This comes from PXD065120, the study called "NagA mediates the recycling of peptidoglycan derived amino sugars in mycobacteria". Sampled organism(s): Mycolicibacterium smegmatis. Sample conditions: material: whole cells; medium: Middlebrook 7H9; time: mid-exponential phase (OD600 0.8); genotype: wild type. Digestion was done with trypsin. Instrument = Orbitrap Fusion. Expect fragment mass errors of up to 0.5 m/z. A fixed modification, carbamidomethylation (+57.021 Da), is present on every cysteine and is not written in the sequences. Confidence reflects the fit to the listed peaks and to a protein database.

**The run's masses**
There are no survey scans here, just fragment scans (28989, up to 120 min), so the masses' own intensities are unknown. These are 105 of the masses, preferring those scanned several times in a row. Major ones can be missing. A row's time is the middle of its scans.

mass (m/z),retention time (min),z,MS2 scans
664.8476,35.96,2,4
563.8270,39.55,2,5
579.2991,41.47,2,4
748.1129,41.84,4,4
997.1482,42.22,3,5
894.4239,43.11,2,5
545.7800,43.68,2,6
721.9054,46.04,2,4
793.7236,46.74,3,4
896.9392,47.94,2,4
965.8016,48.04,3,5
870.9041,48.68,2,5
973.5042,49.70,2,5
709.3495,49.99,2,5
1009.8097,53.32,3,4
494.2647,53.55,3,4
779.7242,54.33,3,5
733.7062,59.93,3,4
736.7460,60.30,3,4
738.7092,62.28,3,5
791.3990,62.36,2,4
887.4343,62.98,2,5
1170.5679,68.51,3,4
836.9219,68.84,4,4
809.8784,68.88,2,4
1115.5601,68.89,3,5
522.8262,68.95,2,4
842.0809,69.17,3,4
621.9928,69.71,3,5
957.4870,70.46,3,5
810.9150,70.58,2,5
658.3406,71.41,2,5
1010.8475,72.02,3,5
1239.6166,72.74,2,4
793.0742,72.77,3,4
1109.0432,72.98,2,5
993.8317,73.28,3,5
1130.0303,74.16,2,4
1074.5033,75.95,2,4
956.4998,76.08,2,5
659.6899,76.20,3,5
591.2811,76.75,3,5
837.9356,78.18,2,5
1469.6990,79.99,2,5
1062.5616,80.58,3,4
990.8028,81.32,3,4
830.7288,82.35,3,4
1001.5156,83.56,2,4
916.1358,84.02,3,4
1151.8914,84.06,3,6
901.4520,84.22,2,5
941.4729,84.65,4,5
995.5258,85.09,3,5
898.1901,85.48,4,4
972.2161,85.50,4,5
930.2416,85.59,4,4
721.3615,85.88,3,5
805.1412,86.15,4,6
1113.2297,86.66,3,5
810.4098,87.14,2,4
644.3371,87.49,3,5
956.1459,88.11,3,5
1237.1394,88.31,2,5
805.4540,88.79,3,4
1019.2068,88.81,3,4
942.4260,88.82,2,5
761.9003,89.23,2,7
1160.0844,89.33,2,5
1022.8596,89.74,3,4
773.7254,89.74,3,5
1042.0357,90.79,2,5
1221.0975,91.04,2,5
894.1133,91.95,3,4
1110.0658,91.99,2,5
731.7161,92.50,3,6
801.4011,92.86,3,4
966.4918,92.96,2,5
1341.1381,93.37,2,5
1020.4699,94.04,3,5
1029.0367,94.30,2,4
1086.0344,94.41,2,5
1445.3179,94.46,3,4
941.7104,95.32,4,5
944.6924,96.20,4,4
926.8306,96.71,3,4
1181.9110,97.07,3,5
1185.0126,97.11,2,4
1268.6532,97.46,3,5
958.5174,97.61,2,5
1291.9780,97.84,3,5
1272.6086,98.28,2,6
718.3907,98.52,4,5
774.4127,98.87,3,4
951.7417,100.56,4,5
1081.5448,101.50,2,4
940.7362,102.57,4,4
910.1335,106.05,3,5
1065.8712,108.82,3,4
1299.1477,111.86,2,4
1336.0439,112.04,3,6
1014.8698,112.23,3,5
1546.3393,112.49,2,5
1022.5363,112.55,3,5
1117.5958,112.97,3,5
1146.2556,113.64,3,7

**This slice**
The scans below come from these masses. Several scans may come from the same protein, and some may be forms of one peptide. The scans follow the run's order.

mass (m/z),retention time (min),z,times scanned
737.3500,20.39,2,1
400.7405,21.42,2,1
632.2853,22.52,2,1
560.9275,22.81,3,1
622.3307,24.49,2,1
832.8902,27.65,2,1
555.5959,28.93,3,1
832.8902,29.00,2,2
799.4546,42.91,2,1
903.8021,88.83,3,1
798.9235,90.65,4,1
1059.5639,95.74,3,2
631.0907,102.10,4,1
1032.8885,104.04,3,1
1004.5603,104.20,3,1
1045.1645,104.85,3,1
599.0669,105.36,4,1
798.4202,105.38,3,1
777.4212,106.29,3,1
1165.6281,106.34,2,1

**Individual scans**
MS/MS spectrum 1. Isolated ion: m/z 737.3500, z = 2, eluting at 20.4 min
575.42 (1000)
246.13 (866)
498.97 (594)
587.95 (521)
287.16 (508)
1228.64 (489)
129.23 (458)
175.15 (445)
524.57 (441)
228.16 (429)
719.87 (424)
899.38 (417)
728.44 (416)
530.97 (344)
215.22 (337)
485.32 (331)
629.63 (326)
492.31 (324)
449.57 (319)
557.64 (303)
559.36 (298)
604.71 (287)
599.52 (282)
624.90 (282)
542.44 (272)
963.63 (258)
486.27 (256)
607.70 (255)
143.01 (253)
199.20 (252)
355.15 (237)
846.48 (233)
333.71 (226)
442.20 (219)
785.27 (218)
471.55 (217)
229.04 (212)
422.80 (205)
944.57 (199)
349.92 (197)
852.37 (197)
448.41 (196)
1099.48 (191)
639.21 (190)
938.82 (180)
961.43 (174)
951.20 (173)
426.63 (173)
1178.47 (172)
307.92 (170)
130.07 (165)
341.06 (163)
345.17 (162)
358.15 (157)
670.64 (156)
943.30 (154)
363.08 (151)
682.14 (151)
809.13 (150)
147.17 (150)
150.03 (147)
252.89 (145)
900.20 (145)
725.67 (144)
Shortlist: {"VQERDGVDAEEAR": "99%"}
Source protein: Short-chain dehydrogenase/reductase SDR (MSMEI_4026, I7GCW9)
Matched peaks: 175.15 y(1); 246.13 y(2); 575.42 y(5); 846.48 y(8); 961.43 y(9); 559.36 y(10)^2; 228.16 b(2); 899.38 b(8); 1099.48 b(10); 1228.64 b(11); 358.15 y(3)-NH3; 485.32 a(4); 728.44 prec-H2O^2; 900.20 b(8) isotope

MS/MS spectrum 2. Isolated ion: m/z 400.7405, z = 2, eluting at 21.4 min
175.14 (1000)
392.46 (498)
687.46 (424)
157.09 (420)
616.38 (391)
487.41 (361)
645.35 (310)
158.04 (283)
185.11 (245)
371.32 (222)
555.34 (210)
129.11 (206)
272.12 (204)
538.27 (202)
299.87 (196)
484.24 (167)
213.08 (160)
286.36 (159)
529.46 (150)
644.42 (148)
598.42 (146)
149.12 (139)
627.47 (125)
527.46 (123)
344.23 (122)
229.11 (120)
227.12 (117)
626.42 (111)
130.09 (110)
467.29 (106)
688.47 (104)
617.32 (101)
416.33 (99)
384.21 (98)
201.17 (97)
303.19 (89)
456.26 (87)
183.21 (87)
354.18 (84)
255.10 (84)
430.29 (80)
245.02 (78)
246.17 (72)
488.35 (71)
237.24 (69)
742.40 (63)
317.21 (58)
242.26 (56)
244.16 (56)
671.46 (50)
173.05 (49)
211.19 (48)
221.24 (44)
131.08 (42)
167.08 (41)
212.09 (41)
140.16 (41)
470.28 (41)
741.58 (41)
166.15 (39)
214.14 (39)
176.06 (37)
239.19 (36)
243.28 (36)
Shortlist: {"RDVLAAR": "99%"}
Source protein: Adenylosuccinate synthetase (purA, A0QQH7)
Matched peaks: 175.14 y(1); 246.17 y(2); 317.21 y(3); 430.29 y(4); 529.46 y(5); 644.42 y(6); 272.12 b(2); 371.32 b(3); 484.24 b(4); 555.34 b(5); 626.42 b(6); 157.09 y(1)-H2O; 229.11 y(2)-NH3; 255.10 b(2)-NH3; 354.18 b(3)-NH3; 467.29 b(4)-NH3; 538.27 b(5)-NH3; 129.11 a(1); 244.16 a(2); 456.26 a(4); 598.42 a(6)

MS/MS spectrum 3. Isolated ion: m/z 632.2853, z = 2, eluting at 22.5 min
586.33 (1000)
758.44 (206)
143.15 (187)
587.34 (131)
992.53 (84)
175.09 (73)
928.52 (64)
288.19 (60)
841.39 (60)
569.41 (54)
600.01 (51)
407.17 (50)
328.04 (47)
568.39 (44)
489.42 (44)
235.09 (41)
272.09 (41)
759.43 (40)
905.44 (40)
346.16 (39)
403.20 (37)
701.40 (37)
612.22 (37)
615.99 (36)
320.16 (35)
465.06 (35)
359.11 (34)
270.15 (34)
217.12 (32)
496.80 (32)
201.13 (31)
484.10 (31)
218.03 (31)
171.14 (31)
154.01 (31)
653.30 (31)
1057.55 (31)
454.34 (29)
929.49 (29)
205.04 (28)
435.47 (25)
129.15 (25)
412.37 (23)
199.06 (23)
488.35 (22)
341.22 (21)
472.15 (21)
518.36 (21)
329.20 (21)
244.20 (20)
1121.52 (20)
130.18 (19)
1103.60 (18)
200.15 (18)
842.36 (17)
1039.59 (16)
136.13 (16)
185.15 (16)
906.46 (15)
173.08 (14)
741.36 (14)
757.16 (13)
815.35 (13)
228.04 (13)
Shortlist: {"AAESM(+15.99)GDPSNLR": "99%"}
Source protein: Short-chain dehydrogenase/reductase SDR (MSMEI_4026, I7GCW9)
Matched peaks: 175.09 y(1); 288.19 y(2); 489.42 y(4); 586.33 y(5); 701.40 y(6); 758.44 y(7); 905.44 y(8); 992.53 y(9); 496.80 y(9)^2; 143.15 b(2); 272.09 b(3); 359.11 b(4); 270.15 y(2)-H2O; 568.39 y(5)-H2O; 569.41 y(5)-NH3; 341.22 b(4)-H2O; 244.20 a(3); 587.34 y(5) isotope; 759.43 y(7) isotope; 906.46 y(8) isotope

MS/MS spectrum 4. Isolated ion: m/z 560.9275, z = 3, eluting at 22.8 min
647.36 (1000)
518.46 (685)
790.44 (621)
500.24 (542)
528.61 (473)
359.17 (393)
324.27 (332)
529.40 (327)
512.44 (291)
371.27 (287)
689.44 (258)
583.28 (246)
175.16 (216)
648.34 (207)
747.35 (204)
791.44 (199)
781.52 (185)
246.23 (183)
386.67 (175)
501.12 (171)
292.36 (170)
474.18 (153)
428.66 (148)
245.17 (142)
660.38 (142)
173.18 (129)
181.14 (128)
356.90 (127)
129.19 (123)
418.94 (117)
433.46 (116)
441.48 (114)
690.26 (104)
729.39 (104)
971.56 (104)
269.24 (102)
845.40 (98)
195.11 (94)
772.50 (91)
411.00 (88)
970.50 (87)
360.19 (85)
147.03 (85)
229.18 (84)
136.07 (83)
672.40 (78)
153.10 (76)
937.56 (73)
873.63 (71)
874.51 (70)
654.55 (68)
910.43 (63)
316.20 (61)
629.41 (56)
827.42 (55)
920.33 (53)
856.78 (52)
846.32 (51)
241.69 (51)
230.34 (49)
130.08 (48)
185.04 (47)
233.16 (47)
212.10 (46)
Shortlist: {"RVDEM(+15.99)PM(+15.99)TQSDIAR": "99%"}
Source protein: Adenylosuccinate synthetase (purA, A0QQH7)
Matched peaks: 175.16 y(1); 246.23 y(2); 359.17 y(3); 474.18 y(4); 689.44 y(6); 790.44 y(7); 937.56 y(8); 371.27 b(3); 500.24 b(4); 647.36 b(5); 324.27 b(5)^2; 229.18 y(2)-NH3; 672.40 y(6)-NH3; 629.41 b(5)-H2O; 129.19 a(1); 360.19 y(3) isotope; 501.12 b(4) isotope; 648.34 b(5) isotope; 690.26 y(6) isotope; 791.44 y(7) isotope

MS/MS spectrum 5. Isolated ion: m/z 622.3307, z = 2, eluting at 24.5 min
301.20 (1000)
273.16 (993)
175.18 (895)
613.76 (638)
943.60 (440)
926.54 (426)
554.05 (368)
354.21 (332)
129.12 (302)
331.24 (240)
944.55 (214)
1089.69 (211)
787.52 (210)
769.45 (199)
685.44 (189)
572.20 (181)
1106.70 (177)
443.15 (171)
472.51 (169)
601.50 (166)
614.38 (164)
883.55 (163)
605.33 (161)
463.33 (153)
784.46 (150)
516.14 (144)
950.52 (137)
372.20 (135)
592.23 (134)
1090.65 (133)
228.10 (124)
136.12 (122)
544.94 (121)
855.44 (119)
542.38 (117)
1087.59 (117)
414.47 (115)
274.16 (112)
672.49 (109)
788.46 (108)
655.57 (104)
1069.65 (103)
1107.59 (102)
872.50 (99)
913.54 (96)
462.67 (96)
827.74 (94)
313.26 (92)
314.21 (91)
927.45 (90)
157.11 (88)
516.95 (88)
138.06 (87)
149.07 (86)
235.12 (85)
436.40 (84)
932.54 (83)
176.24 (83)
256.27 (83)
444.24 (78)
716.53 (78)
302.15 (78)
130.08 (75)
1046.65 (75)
Shortlist: {"HYAAELVERR": "99%"}
Source protein: Short-chain dehydrogenase/reductase SDR (MSMEI_4026, I7GCW9)
Matched peaks: 175.18 y(1); 331.24 y(2); 672.49 y(5); 872.50 y(7); 943.60 y(8); 472.51 y(8)^2; 1106.70 y(9); 554.05 y(9)^2; 301.20 b(2); 372.20 b(3); 572.20 b(5); 685.44 b(6); 784.46 b(7); 913.54 b(8); 1069.65 b(9); 313.26 y(2)-H2O; 542.38 y(4)-NH3; 926.54 y(8)-NH3; 354.21 b(3)-H2O; 273.16 a(2); 613.76 prec-H2O^2; 136.12 Imm-Y; 927.45 y(8)-NH3 isotope; 944.55 y(8) isotope; 1107.59 y(9) isotope

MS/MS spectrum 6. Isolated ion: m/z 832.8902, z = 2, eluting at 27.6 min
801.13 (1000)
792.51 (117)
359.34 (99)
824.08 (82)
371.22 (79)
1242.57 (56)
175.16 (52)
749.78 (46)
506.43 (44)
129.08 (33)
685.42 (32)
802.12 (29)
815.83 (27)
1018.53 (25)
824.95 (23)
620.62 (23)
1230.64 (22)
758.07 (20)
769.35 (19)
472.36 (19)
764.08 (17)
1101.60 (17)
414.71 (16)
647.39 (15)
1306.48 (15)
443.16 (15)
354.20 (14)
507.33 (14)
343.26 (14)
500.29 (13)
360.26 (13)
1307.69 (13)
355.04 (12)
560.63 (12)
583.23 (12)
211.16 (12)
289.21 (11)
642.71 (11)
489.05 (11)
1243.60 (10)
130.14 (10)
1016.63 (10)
Compared with scan 4, this peptide measures about 15.99 Da lighter. Shared peaks include that scan's b(3), b(4), y(1) and y(3).
Shortlist: {"RVDEM(+15.99)PMTQSDIAR": "85%"}
Source protein: Adenylosuccinate synthetase (purA, A0QQH7)
Matched peaks: 175.16 y(1); 359.34 y(3); 1018.53 y(9); 371.22 b(3); 500.29 b(4); 354.20 b(3)-NH3; 129.08 a(1); 343.26 a(3); 824.08 prec-H2O^2; 360.26 y(3) isotope

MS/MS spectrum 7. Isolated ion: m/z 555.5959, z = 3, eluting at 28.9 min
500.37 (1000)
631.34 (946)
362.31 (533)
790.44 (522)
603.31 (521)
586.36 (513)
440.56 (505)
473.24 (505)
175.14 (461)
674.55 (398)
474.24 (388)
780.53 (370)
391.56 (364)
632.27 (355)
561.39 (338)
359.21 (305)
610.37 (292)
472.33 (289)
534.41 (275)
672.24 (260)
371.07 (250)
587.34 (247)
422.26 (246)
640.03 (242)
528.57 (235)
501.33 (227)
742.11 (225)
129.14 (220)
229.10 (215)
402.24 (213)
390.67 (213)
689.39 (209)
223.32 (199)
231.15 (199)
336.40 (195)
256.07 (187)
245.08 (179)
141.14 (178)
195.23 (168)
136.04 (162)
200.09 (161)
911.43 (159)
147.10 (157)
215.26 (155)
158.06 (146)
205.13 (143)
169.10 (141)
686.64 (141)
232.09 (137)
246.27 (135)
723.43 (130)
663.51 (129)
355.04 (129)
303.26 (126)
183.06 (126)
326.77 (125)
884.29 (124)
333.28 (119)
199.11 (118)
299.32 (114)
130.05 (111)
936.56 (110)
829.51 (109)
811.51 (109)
Same neutral mass as scan 6, in a different charge state. A modification may sit on another residue here, which would move the fragments between the two sites. The peaks in common include scan 6's b(3), b(4), y(1) and y(3).
Shortlist: {"RVDEMPM(+15.99)TQSDIAR": "98%"}
Source protein: Adenylosuccinate synthetase (purA, A0QQH7)
Matched peaks: 175.14 y(1); 359.21 y(3); 561.39 y(5); 689.39 y(6); 790.44 y(7); 256.07 b(2); 371.07 b(3); 500.37 b(4); 631.34 b(5); 501.33 b(4) isotope; 632.27 b(5) isotope

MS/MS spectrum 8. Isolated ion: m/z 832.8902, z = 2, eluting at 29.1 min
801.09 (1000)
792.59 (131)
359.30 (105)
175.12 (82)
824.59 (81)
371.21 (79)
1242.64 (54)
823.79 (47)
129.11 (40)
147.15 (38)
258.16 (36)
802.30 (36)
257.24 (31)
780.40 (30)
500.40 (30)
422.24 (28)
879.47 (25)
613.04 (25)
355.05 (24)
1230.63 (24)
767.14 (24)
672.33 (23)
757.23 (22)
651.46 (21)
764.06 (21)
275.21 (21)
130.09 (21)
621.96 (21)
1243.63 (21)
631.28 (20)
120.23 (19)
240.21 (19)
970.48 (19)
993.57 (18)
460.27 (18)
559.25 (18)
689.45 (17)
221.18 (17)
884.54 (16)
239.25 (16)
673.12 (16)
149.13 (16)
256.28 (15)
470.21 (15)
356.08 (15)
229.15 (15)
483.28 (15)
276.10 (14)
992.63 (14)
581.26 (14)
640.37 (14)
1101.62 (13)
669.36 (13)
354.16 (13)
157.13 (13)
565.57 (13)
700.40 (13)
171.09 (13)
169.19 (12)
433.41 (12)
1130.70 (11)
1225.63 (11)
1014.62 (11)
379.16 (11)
The same precursor as scan 6. A modification may sit on another residue here, which would move the fragments between the two sites. The peaks in common include that scan's b(3), b(4), y(1) and y(3).
Shortlist: {"RVDEMPM(+15.99)TQSDIAR": "90%", "RVDEM(+15.99)PMTQSDIAR": "10%"}
Source protein: Adenylosuccinate synthetase (purA, A0QQH7)
Matched peaks for the first candidate: 175.12 y(1); 359.30 y(3); 371.21 b(3); 500.40 b(4); 672.33 y(6)-NH3; 129.11 a(1)

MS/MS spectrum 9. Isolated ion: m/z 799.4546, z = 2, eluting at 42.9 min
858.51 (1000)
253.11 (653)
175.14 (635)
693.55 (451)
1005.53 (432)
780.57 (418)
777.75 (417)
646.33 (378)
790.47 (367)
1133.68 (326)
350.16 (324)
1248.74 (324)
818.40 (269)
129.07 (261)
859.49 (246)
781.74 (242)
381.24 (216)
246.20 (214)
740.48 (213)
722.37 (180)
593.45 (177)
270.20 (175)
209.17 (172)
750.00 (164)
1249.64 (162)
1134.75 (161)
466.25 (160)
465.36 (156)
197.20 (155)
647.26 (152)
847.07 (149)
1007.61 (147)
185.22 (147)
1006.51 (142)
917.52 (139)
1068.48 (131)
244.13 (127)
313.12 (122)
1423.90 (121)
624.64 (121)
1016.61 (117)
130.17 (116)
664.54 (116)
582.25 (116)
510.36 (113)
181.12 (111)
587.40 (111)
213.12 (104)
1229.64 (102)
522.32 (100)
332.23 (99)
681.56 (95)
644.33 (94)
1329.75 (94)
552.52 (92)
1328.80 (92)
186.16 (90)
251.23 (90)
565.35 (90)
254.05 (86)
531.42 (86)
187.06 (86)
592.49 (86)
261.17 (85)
Shortlist: {"IRVNVVVPGTTATDR": "99%"}
Source protein: Short-chain dehydrogenase/reductase SDR (MSMEI_4026, I7GCW9)
Matched peaks: 175.14 y(1); 818.40 y(8); 917.52 y(9); 1016.61 y(10); 1229.64 y(12); 1328.80 y(13); 270.20 b(2); 582.25 b(5); 681.56 b(6); 780.57 b(7); 1423.90 b(14); 253.11 b(2)-NH3; 465.36 b(4)-H2O; 466.25 b(4)-NH3; 565.35 b(5)-NH3; 664.54 b(6)-NH3 or y(6); 790.47 prec-H2O^2; 781.74 b(7) isotope; 1329.75 y(13) isotope

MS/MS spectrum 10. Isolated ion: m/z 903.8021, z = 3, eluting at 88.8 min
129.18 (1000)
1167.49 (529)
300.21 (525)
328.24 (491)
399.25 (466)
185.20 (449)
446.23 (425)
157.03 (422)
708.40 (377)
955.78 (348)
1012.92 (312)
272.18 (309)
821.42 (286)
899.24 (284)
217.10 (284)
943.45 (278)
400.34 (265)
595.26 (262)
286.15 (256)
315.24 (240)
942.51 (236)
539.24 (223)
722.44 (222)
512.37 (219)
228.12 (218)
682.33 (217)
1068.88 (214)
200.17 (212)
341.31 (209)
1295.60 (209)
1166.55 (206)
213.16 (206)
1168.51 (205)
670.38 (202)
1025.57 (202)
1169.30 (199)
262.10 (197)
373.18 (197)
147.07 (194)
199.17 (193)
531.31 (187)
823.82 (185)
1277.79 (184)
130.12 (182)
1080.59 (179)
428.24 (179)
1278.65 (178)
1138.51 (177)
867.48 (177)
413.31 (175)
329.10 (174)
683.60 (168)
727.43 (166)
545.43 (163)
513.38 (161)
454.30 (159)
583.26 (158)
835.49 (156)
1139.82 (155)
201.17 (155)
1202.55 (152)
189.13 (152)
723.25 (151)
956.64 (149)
Shortlist: {"GVDTSNLLISADAHLLM(+15.99)PYHVAIDK": "99%"}
Source protein: Adenylosuccinate synthetase (purA, A0QQH7)
Matched peaks: 147.07 y(1); 262.10 y(2); 446.23 y(4); 682.33 y(6); 942.51 y(8); 1202.55 y(10); 899.24 y(16)^2; 955.78 y(17)^2; 1068.88 y(19)^2; 157.03 b(2); 272.18 b(3); 373.18 b(4); 428.24 y(4)-H2O; 670.38 b(7)-NH3; 129.18 a(2) or y(1)-H2O; 545.43 y(5) or y(9)^2

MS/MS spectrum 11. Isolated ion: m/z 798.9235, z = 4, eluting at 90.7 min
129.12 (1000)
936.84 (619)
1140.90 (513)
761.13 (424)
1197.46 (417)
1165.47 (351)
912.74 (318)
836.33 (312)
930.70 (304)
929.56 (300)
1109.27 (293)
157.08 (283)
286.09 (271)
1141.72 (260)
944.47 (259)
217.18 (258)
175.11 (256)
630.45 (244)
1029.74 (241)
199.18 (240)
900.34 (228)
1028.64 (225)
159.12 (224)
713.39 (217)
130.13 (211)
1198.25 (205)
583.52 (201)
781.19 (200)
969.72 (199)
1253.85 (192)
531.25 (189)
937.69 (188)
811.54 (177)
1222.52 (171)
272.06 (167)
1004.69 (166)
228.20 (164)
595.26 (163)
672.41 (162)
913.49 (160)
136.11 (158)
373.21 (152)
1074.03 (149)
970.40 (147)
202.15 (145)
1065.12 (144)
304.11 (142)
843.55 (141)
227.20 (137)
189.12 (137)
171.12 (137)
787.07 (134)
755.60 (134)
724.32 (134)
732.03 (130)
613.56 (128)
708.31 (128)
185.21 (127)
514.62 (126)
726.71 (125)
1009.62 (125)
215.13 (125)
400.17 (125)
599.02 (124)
Against scan 10, this peptide measures about 483.28 Da heavier. Shared peaks include that scan's b(2), b(3) and b(4). Shifted by that mass, divided by the ion's charge: scan 10's y(1) to 630.45 (y(5) here), y(4) to 929.56 (y(8) here), y(16)^2 to 1140.90 (y(20)^2 here), y(17)^2 to 1197.46 (y(21)^2 here).
Shortlist: {"GVDTSNLLISADAHLLM(+15.99)PYHVAIDKVVER": "99%"}
Source protein: Adenylosuccinate synthetase (purA, A0QQH7)
Matched peaks: 175.11 y(1); 304.11 y(2); 202.15 y(3)^2; 630.45 y(5); 929.56 y(8); 1028.64 y(9); 583.52 y(10)^2; 713.39 y(12)^2; 787.07 y(13)^2; 843.55 y(14)^2; 900.34 y(15)^2; 708.31 y(18)^3; 732.03 y(19)^3; 1140.90 y(20)^2; 761.13 y(20)^3; 1197.46 y(21)^2; 1253.85 y(22)^2; 836.33 y(22)^3; 157.08 b(2); 272.06 b(3); 373.21 b(4); 1074.03 b(20)-H2O^2; 129.12 a(2); 136.11 Imm-Y

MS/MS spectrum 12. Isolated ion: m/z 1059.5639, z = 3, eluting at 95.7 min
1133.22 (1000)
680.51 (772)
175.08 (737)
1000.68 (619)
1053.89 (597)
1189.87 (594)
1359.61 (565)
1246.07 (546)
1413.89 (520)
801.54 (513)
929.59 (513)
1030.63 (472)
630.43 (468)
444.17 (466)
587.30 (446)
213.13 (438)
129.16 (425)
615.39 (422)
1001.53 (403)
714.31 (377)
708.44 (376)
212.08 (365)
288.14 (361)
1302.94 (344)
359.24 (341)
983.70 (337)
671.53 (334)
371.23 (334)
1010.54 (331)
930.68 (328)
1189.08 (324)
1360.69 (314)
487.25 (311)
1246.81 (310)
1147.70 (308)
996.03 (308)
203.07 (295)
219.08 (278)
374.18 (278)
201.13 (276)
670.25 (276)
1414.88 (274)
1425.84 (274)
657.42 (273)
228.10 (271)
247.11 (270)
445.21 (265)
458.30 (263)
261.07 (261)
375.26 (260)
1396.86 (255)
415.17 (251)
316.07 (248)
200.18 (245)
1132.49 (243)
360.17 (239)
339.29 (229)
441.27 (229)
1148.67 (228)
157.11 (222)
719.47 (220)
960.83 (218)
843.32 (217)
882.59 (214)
Relative to scan 11, this peptide measures about 16.00 Da lighter. The peaks in common include scan 11's b(2), y(1), y(5) and y(8). Moved by the same mass, divided by the ion's charge: scan 11's y(20)^2 to 1132.49, y(21)^2 to 1189.08, y(22)^2 to 1246.07.
Shortlist: {"GVDTSNLLISADAHLLMPYHVAIDKVVER": "90%"}
Source protein: Adenylosuccinate synthetase (purA, A0QQH7)
Matched peaks: 175.08 y(1); 630.43 y(5); 316.07 y(5)^2; 929.59 y(8); 1425.84 y(12); 960.83 y(16)^2; 996.03 y(17)^2; 1132.49 y(20)^2; 1189.08 y(21)^2; 1246.07 y(22)^2; 1359.61 y(24)^2; 157.11 b(2); 1000.68 b(10); 670.25 b(7)-NH3; 129.16 a(2); 930.68 y(8) isotope; 1001.53 b(10) isotope

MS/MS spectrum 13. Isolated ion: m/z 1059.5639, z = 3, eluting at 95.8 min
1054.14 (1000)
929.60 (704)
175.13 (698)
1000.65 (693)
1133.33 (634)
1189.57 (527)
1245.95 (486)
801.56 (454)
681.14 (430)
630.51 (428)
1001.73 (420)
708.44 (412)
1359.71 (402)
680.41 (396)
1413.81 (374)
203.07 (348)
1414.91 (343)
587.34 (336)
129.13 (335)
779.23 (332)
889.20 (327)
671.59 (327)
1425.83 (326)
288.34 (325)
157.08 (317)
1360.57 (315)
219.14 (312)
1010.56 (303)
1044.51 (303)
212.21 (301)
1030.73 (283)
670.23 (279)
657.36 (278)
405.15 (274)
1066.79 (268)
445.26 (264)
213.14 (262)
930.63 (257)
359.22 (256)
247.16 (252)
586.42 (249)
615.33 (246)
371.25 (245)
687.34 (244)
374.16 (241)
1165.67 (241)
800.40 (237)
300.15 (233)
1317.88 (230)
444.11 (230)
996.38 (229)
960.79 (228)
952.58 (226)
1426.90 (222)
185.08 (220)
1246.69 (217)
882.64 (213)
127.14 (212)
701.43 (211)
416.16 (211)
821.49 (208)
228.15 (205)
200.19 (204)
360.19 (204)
Same precursor as scan 12 and at about the same time. Recurring here: that scan's y(5), y(8), y(12), y(16)^2, y(17)^2, y(21)^2, y(22)^2 and y(24)^2.
Shortlist: {"GVDTSNLLISADAHLLMPYHVAIDKVVER": "90%"}
Source protein: Adenylosuccinate synthetase (purA, A0QQH7)
Matched peaks: 175.13 y(1); 630.51 y(5); 929.60 y(8); 1165.67 y(10); 1425.83 y(12); 779.23 y(13)^2; 960.79 y(16)^2; 996.38 y(17)^2; 1189.57 y(21)^2; 1245.95 y(22)^2; 1359.71 y(24)^2; 157.08 b(2); 687.34 b(7); 800.40 b(8); 1000.65 b(10); 129.13 a(2); 930.63 y(8) isotope; 1001.73 b(10) isotope; 1426.90 y(12) isotope

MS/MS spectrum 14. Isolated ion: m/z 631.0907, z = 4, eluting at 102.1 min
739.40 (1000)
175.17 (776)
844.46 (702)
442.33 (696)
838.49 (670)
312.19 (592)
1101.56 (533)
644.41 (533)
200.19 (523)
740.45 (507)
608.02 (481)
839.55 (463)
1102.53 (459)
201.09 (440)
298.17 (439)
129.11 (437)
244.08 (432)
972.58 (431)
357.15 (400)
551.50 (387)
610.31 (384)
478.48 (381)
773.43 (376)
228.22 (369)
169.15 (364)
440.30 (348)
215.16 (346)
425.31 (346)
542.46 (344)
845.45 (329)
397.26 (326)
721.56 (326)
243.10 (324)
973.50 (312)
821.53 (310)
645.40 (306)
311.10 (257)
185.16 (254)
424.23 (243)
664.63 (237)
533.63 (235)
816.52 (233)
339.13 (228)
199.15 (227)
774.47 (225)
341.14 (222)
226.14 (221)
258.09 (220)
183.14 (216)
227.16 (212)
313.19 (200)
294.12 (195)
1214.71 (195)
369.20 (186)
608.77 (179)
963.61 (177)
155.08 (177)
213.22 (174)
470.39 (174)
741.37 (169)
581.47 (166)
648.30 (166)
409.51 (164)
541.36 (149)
Shortlist: {"KALEPAEVLENLLEQAEGFKHR": "99%"}
Source protein: Adenylosuccinate synthetase (purA, A0QQH7)
Matched peaks: 175.17 y(1); 312.19 y(2); 440.30 y(3); 644.41 y(5); 773.43 y(6); 844.46 y(7); 972.58 y(8); 1101.56 y(9); 551.50 y(9)^2; 1214.71 y(10); 608.02 y(10)^2; 664.63 y(11)^2; 721.56 y(12)^2; 200.19 b(2); 442.33 b(4); 610.31 b(6); 739.40 b(7); 838.49 b(8); 183.14 b(2)-NH3; 424.23 b(4)-H2O; 425.31 b(4)-NH3; 294.12 y(2)-H2O or y(4)^2; 740.45 b(7) isotope; 774.47 y(6) isotope; 845.45 y(7) isotope; 973.50 y(8) isotope; 1102.53 y(9) isotope

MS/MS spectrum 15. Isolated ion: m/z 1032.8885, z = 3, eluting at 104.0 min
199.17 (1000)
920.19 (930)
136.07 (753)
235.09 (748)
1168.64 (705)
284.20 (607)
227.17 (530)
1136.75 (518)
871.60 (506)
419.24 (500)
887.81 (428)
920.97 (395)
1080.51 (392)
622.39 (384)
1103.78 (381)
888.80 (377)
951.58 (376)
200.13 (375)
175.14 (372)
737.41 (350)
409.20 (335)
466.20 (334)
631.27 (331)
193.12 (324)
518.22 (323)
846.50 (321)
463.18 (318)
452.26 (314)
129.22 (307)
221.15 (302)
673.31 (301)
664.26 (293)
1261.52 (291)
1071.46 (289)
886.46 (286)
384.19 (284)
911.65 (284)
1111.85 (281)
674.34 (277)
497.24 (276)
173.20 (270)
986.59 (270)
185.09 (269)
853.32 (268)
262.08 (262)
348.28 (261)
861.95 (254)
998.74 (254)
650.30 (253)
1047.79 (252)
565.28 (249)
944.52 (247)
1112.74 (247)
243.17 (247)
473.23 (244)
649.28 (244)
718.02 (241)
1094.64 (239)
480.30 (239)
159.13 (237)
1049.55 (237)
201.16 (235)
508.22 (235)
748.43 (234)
Shortlist: {"LLGYESVIQAALPHISAGGGIVNVSGIASM(+15.99)R": "90%"}
Source protein: Short-chain dehydrogenase/reductase SDR (MSMEI_4026, I7GCW9)
Matched peaks: 175.14 y(1); 409.20 y(3); 480.30 y(4); 650.30 y(6); 737.41 y(7); 1049.55 y(10); 871.60 y(18)^2; 920.19 y(19)^2; 1047.79 y(22)^2; 1111.85 y(23)^2; 1261.52 y(26)^2; 227.17 b(2); 284.20 b(3); 986.59 b(9)-NH3; 199.17 a(2); 136.07 Imm-Y

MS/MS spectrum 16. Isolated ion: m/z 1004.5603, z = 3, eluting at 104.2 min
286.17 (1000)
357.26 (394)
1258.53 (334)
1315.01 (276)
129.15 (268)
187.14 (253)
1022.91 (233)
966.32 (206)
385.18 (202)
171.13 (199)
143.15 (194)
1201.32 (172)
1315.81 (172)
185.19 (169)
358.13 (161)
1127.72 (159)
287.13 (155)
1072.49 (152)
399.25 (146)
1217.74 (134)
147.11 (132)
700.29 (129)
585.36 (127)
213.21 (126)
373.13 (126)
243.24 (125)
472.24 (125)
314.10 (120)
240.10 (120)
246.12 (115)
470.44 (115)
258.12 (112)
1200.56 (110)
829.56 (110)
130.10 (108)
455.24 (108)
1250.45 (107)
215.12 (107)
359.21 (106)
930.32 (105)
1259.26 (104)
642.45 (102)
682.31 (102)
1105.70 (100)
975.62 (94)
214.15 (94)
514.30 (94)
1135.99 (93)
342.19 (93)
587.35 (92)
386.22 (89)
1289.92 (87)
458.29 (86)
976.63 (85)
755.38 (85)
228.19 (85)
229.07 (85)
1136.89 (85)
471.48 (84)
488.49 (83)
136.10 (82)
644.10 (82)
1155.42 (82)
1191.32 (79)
Shortlist: {"VADVLDEQVLAEKIEAALEFKNQVLVK": "99%"}
Source protein: Adenylosuccinate synthetase (purA, A0QQH7)
Matched peaks: 147.11 y(1); 246.12 y(2); 458.29 y(4); 700.29 y(6); 975.62 y(8); 488.49 y(8)^2; 1217.74 y(10); 930.32 y(16)^2; 1135.99 y(20)^2; 171.13 b(2); 286.17 b(3); 385.18 b(4); 129.15 y(1)-H2O; 228.19 y(2)-H2O; 1191.32 y(21)-H2O^2; 143.15 a(2); 258.12 a(3); 357.26 a(4); 585.36 a(6)

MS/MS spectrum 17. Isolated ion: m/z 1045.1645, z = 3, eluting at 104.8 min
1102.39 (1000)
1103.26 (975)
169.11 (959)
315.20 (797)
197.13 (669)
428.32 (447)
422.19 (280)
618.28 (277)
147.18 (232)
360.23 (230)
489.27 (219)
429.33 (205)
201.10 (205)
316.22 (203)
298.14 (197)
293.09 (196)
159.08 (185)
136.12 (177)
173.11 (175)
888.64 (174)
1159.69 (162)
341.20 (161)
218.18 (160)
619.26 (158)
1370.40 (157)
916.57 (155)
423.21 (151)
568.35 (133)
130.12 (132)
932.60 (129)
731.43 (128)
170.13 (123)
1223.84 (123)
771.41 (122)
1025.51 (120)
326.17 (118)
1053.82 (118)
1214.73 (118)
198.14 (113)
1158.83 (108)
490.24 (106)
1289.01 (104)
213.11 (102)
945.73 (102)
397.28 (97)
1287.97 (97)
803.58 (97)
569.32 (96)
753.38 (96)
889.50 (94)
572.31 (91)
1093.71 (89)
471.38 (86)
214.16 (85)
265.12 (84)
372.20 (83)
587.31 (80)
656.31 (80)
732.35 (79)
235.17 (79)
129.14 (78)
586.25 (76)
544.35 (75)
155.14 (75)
Shortlist: {"AEPVYEELPGWWEDISGAREFEDLPAK": "90%"}
Source protein: Adenylosuccinate synthetase (purA, A0QQH7)
Matched peaks: 147.18 y(1); 218.18 y(2); 315.20 y(3); 428.32 y(4); 1053.82 y(18)^2; 1102.39 y(19)^2; 1158.83 y(20)^2; 1287.97 y(22)^2; 201.10 b(2); 298.14 b(3); 397.28 b(4); 1093.71 b(19)^2; 129.14 y(1)-H2O; 130.12 y(1)-NH3; 173.11 a(2); 136.12 Imm-Y; 159.08 Imm-W

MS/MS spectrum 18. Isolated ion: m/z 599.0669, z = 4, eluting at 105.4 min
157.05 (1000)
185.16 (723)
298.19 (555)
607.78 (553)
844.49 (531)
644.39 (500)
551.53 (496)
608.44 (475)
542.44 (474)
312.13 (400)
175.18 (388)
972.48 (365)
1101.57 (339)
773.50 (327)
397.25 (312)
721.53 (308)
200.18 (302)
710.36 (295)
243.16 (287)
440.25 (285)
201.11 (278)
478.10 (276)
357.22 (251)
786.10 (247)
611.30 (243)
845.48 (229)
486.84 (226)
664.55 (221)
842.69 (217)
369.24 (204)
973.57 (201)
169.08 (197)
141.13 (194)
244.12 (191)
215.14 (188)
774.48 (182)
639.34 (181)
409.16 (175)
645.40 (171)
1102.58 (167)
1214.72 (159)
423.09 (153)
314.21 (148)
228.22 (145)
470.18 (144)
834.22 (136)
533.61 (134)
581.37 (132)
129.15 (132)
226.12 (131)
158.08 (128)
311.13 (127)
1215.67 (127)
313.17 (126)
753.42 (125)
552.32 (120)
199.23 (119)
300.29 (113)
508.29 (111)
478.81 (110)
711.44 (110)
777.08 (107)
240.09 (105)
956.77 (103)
Against scan 14, the neutral mass is about 128.10 Da lighter. The peaks in common include that scan's y(7), y(8), y(9), y(9)^2, y(10), y(10)^2, y(11)^2 and y(12)^2. Shifted by that mass: that scan's b(4) to 314.21 (b(3) here), b(7) to 611.30 (b(6) here), b(8) to 710.36 (b(7) here).
Shortlist: {"ALEPAEVLENLLEQAEGFKHR": "99%"}
Source protein: Adenylosuccinate synthetase (purA, A0QQH7)
Matched peaks: 175.18 y(1); 312.13 y(2); 440.25 y(3); 644.39 y(5); 773.50 y(6); 844.49 y(7); 972.48 y(8); 486.84 y(8)^2; 1101.57 y(9); 551.53 y(9)^2; 1214.72 y(10); 607.78 y(10)^2; 664.55 y(11)^2; 721.53 y(12)^2; 786.10 y(13)^2; 842.69 y(14)^2; 956.77 y(16)^2; 185.16 b(2); 314.21 b(3); 611.30 b(6); 710.36 b(7); 777.08 y(13)-H2O^2; 581.37 b(11)-H2O^2; 645.40 y(5) isotope; 774.48 y(6) isotope; 845.48 y(7) isotope; 973.57 y(8) isotope; 1102.58 y(9) isotope; 1215.67 y(10) isotope

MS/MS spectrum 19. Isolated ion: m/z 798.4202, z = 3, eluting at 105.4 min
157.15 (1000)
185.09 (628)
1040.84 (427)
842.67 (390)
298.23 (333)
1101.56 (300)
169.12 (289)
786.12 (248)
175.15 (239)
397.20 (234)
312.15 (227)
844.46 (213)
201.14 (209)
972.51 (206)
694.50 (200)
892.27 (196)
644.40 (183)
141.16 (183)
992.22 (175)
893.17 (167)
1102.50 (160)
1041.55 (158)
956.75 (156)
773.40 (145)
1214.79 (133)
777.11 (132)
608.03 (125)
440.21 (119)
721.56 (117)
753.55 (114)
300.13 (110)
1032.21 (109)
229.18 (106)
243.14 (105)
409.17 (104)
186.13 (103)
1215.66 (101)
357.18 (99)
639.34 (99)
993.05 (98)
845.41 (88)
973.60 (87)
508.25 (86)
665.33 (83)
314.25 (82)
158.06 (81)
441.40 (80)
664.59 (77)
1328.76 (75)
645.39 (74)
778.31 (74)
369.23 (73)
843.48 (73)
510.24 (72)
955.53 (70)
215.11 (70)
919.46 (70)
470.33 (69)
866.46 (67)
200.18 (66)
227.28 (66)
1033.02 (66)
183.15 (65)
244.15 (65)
The same neutral mass as scan 18, in a different charge state and at about the same time. Recurring here: scan 18's y(8), y(9), y(10)^2, y(11)^2, y(12)^2, y(13)^2, y(14)^2 and y(16)^2.
Shortlist: {"ALEPAEVLENLLEQAEGFKHR": "99%"}
Source protein: Adenylosuccinate synthetase (purA, A0QQH7)
Matched peaks: 175.15 y(1); 312.15 y(2); 440.21 y(3); 644.40 y(5); 773.40 y(6); 844.46 y(7); 972.51 y(8); 1101.56 y(9); 608.03 y(10)^2; 664.59 y(11)^2; 721.56 y(12)^2; 786.12 y(13)^2; 842.67 y(14)^2; 892.27 y(15)^2; 956.75 y(16)^2; 992.22 y(17)^2; 1040.84 y(18)^2; 185.09 b(2); 314.25 b(3); 1041.55 b(19)^2; 955.53 y(8)-NH3; 777.11 y(13)-H2O^2; 866.46 b(16)-H2O^2; 157.15 a(2) or y(1)-H2O; 645.39 y(5) isotope; 845.41 y(7) isotope; 973.60 y(8) isotope; 1102.50 y(9) isotope

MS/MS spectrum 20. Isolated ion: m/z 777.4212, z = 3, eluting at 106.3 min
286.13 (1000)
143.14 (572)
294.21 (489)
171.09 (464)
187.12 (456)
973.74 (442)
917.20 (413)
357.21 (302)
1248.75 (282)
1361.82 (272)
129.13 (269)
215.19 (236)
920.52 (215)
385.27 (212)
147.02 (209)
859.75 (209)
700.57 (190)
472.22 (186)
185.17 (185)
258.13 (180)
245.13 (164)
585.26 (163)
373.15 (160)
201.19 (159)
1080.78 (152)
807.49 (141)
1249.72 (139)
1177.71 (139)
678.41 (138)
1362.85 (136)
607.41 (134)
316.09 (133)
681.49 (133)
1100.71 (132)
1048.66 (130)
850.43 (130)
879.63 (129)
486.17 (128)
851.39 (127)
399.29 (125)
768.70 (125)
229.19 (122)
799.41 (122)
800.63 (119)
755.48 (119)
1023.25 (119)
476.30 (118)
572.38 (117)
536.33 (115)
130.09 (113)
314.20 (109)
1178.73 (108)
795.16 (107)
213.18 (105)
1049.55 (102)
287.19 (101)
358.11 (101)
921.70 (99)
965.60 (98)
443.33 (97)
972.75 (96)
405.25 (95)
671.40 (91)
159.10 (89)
Against scan 16, this peptide measures about 681.42 Da lighter. Recurring here: that scan's b(2), b(3), b(4) and y(1). Moved by the same mass, divided by the ion's charge: that scan's y(8) to 294.21 (y(2) here), y(10) to 536.33 (y(4) here), y(20)^2 to 795.16 (y(14)^2 here).
Shortlist: {"VADVLDEQVLAEKIEAALEFK": "99%"}
Source protein: Adenylosuccinate synthetase (purA, A0QQH7)
Matched peaks: 147.02 y(1); 294.21 y(2); 536.33 y(4); 607.41 y(5); 678.41 y(6); 807.49 y(7); 920.52 y(8); 1048.66 y(9); 1177.71 y(10); 1248.75 y(11); 1361.82 y(12); 681.49 y(12)^2; 795.16 y(14)^2; 859.75 y(15)^2; 917.20 y(16)^2; 973.74 y(17)^2; 1023.25 y(18)^2; 1080.78 y(19)^2; 171.09 b(2); 286.13 b(3); 385.27 b(4); 129.13 y(1)-H2O; 405.25 y(3)-H2O; 143.14 a(2); 258.13 a(3); 357.21 a(4); 921.70 y(8) isotope; 1049.55 y(9) isotope; 1178.73 y(10) isotope; 1249.72 y(11) isotope; 1362.85 y(12) isotope

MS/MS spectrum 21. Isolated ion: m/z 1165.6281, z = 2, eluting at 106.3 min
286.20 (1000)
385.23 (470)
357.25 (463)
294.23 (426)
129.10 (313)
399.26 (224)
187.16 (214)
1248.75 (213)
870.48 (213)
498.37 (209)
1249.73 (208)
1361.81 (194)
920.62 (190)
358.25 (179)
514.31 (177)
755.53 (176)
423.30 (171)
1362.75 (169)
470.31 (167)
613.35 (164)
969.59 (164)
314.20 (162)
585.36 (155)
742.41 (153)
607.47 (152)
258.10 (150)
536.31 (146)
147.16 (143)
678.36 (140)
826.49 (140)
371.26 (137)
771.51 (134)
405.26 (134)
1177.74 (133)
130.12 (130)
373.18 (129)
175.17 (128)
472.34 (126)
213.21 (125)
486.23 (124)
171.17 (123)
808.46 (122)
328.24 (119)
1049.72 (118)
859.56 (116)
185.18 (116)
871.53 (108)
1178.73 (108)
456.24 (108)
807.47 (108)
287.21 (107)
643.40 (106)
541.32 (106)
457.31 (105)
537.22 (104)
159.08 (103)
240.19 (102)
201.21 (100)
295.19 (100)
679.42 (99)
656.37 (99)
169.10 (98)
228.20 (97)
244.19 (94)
The same neutral mass as scan 20, at another charge and at about the same time. Shared peaks include that scan's y(5), y(6), y(7), y(8), y(10), y(11), y(12) and y(15)^2.
Shortlist: {"VADVLDEQVLAEKIEAALEFK": "99%"}
Source protein: Adenylosuccinate synthetase (purA, A0QQH7)
Matched peaks: 147.16 y(1); 294.23 y(2); 423.30 y(3); 536.31 y(4); 607.47 y(5); 678.36 y(6); 807.47 y(7); 920.62 y(8); 1177.74 y(10); 1248.75 y(11); 1361.81 y(12); 859.56 y(15)^2; 171.17 b(2); 286.20 b(3); 385.23 b(4); 498.37 b(5); 613.35 b(6); 742.41 b(7); 870.48 b(8); 969.59 b(9); 129.10 y(1)-H2O; 405.26 y(3)-H2O; 357.25 a(4); 470.31 a(5); 585.36 a(6); 871.53 b(8) isotope; 1178.73 y(10) isotope; 1249.73 y(11) isotope; 1362.75 y(12) isotope

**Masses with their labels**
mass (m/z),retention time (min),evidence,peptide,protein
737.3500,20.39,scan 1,VQERDGVDAEEAR,Short-chain dehydrogenase/reductase SDR (I7GCW9)
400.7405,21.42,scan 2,RDVLAAR,purA
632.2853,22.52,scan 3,AAESM(+15.99)GDPSNLR,Short-chain dehydrogenase/reductase SDR (I7GCW9)
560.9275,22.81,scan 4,RVDEM(+15.99)PM(+15.99)TQSDIAR,purA
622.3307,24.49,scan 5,HYAAELVERR,Short-chain dehydrogenase/reductase SDR (I7GCW9)
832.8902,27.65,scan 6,RVDEM(+15.99)PMTQSDIAR,purA
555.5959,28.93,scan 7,RVDEMPM(+15.99)TQSDIAR,purA
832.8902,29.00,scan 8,RVDEMPM(+15.99)TQSDIAR (site uncertain),purA
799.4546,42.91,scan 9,IRVNVVVPGTTATDR,Short-chain dehydrogenase/reductase SDR (I7GCW9)
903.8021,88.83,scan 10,GVDTSNLLISADAHLLM(+15.99)PYHVAIDK,purA
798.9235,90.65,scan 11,GVDTSNLLISADAHLLM(+15.99)PYHVAIDKVVER,purA
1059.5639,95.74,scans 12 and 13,GVDTSNLLISADAHLLMPYHVAIDKVVER,purA
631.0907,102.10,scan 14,KALEPAEVLENLLEQAEGFKHR,purA
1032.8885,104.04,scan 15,LLGYESVIQAALPHISAGGGIVNVSGIASM(+15.99)R,Short-chain dehydrogenase/reductase SDR (I7GCW9)
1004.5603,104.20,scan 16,VADVLDEQVLAEKIEAALEFKNQVLVK,purA
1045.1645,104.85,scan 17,AEPVYEELPGWWEDISGAREFEDLPAK,purA
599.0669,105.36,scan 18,ALEPAEVLENLLEQAEGFKHR,purA
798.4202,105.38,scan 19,ALEPAEVLENLLEQAEGFKHR,purA
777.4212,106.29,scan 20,VADVLDEQVLAEKIEAALEFK,purA
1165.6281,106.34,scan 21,VADVLDEQVLAEKIEAALEFK,purA

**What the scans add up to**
- Scans 1, 3, 5, 9 and 15: 5 peptides of Short-chain dehydrogenase/reductase SDR (MSMEI_4026, I7GCW9). These scans cover residues 47-58, 114-144, 165-189 and 197-209 of its 260 residues.
- Scans 2, 4, 6, 7, 8, 10, 11, 12, 13, 14, 16, 17, 18, 19, 20 and 21: 9 peptides of Adenylosuccinate synthetase (purA, A0QQH7). These scans cover residues 91-119, 148-174, 179-200, 353-393 and 425-431 of its 431 residues.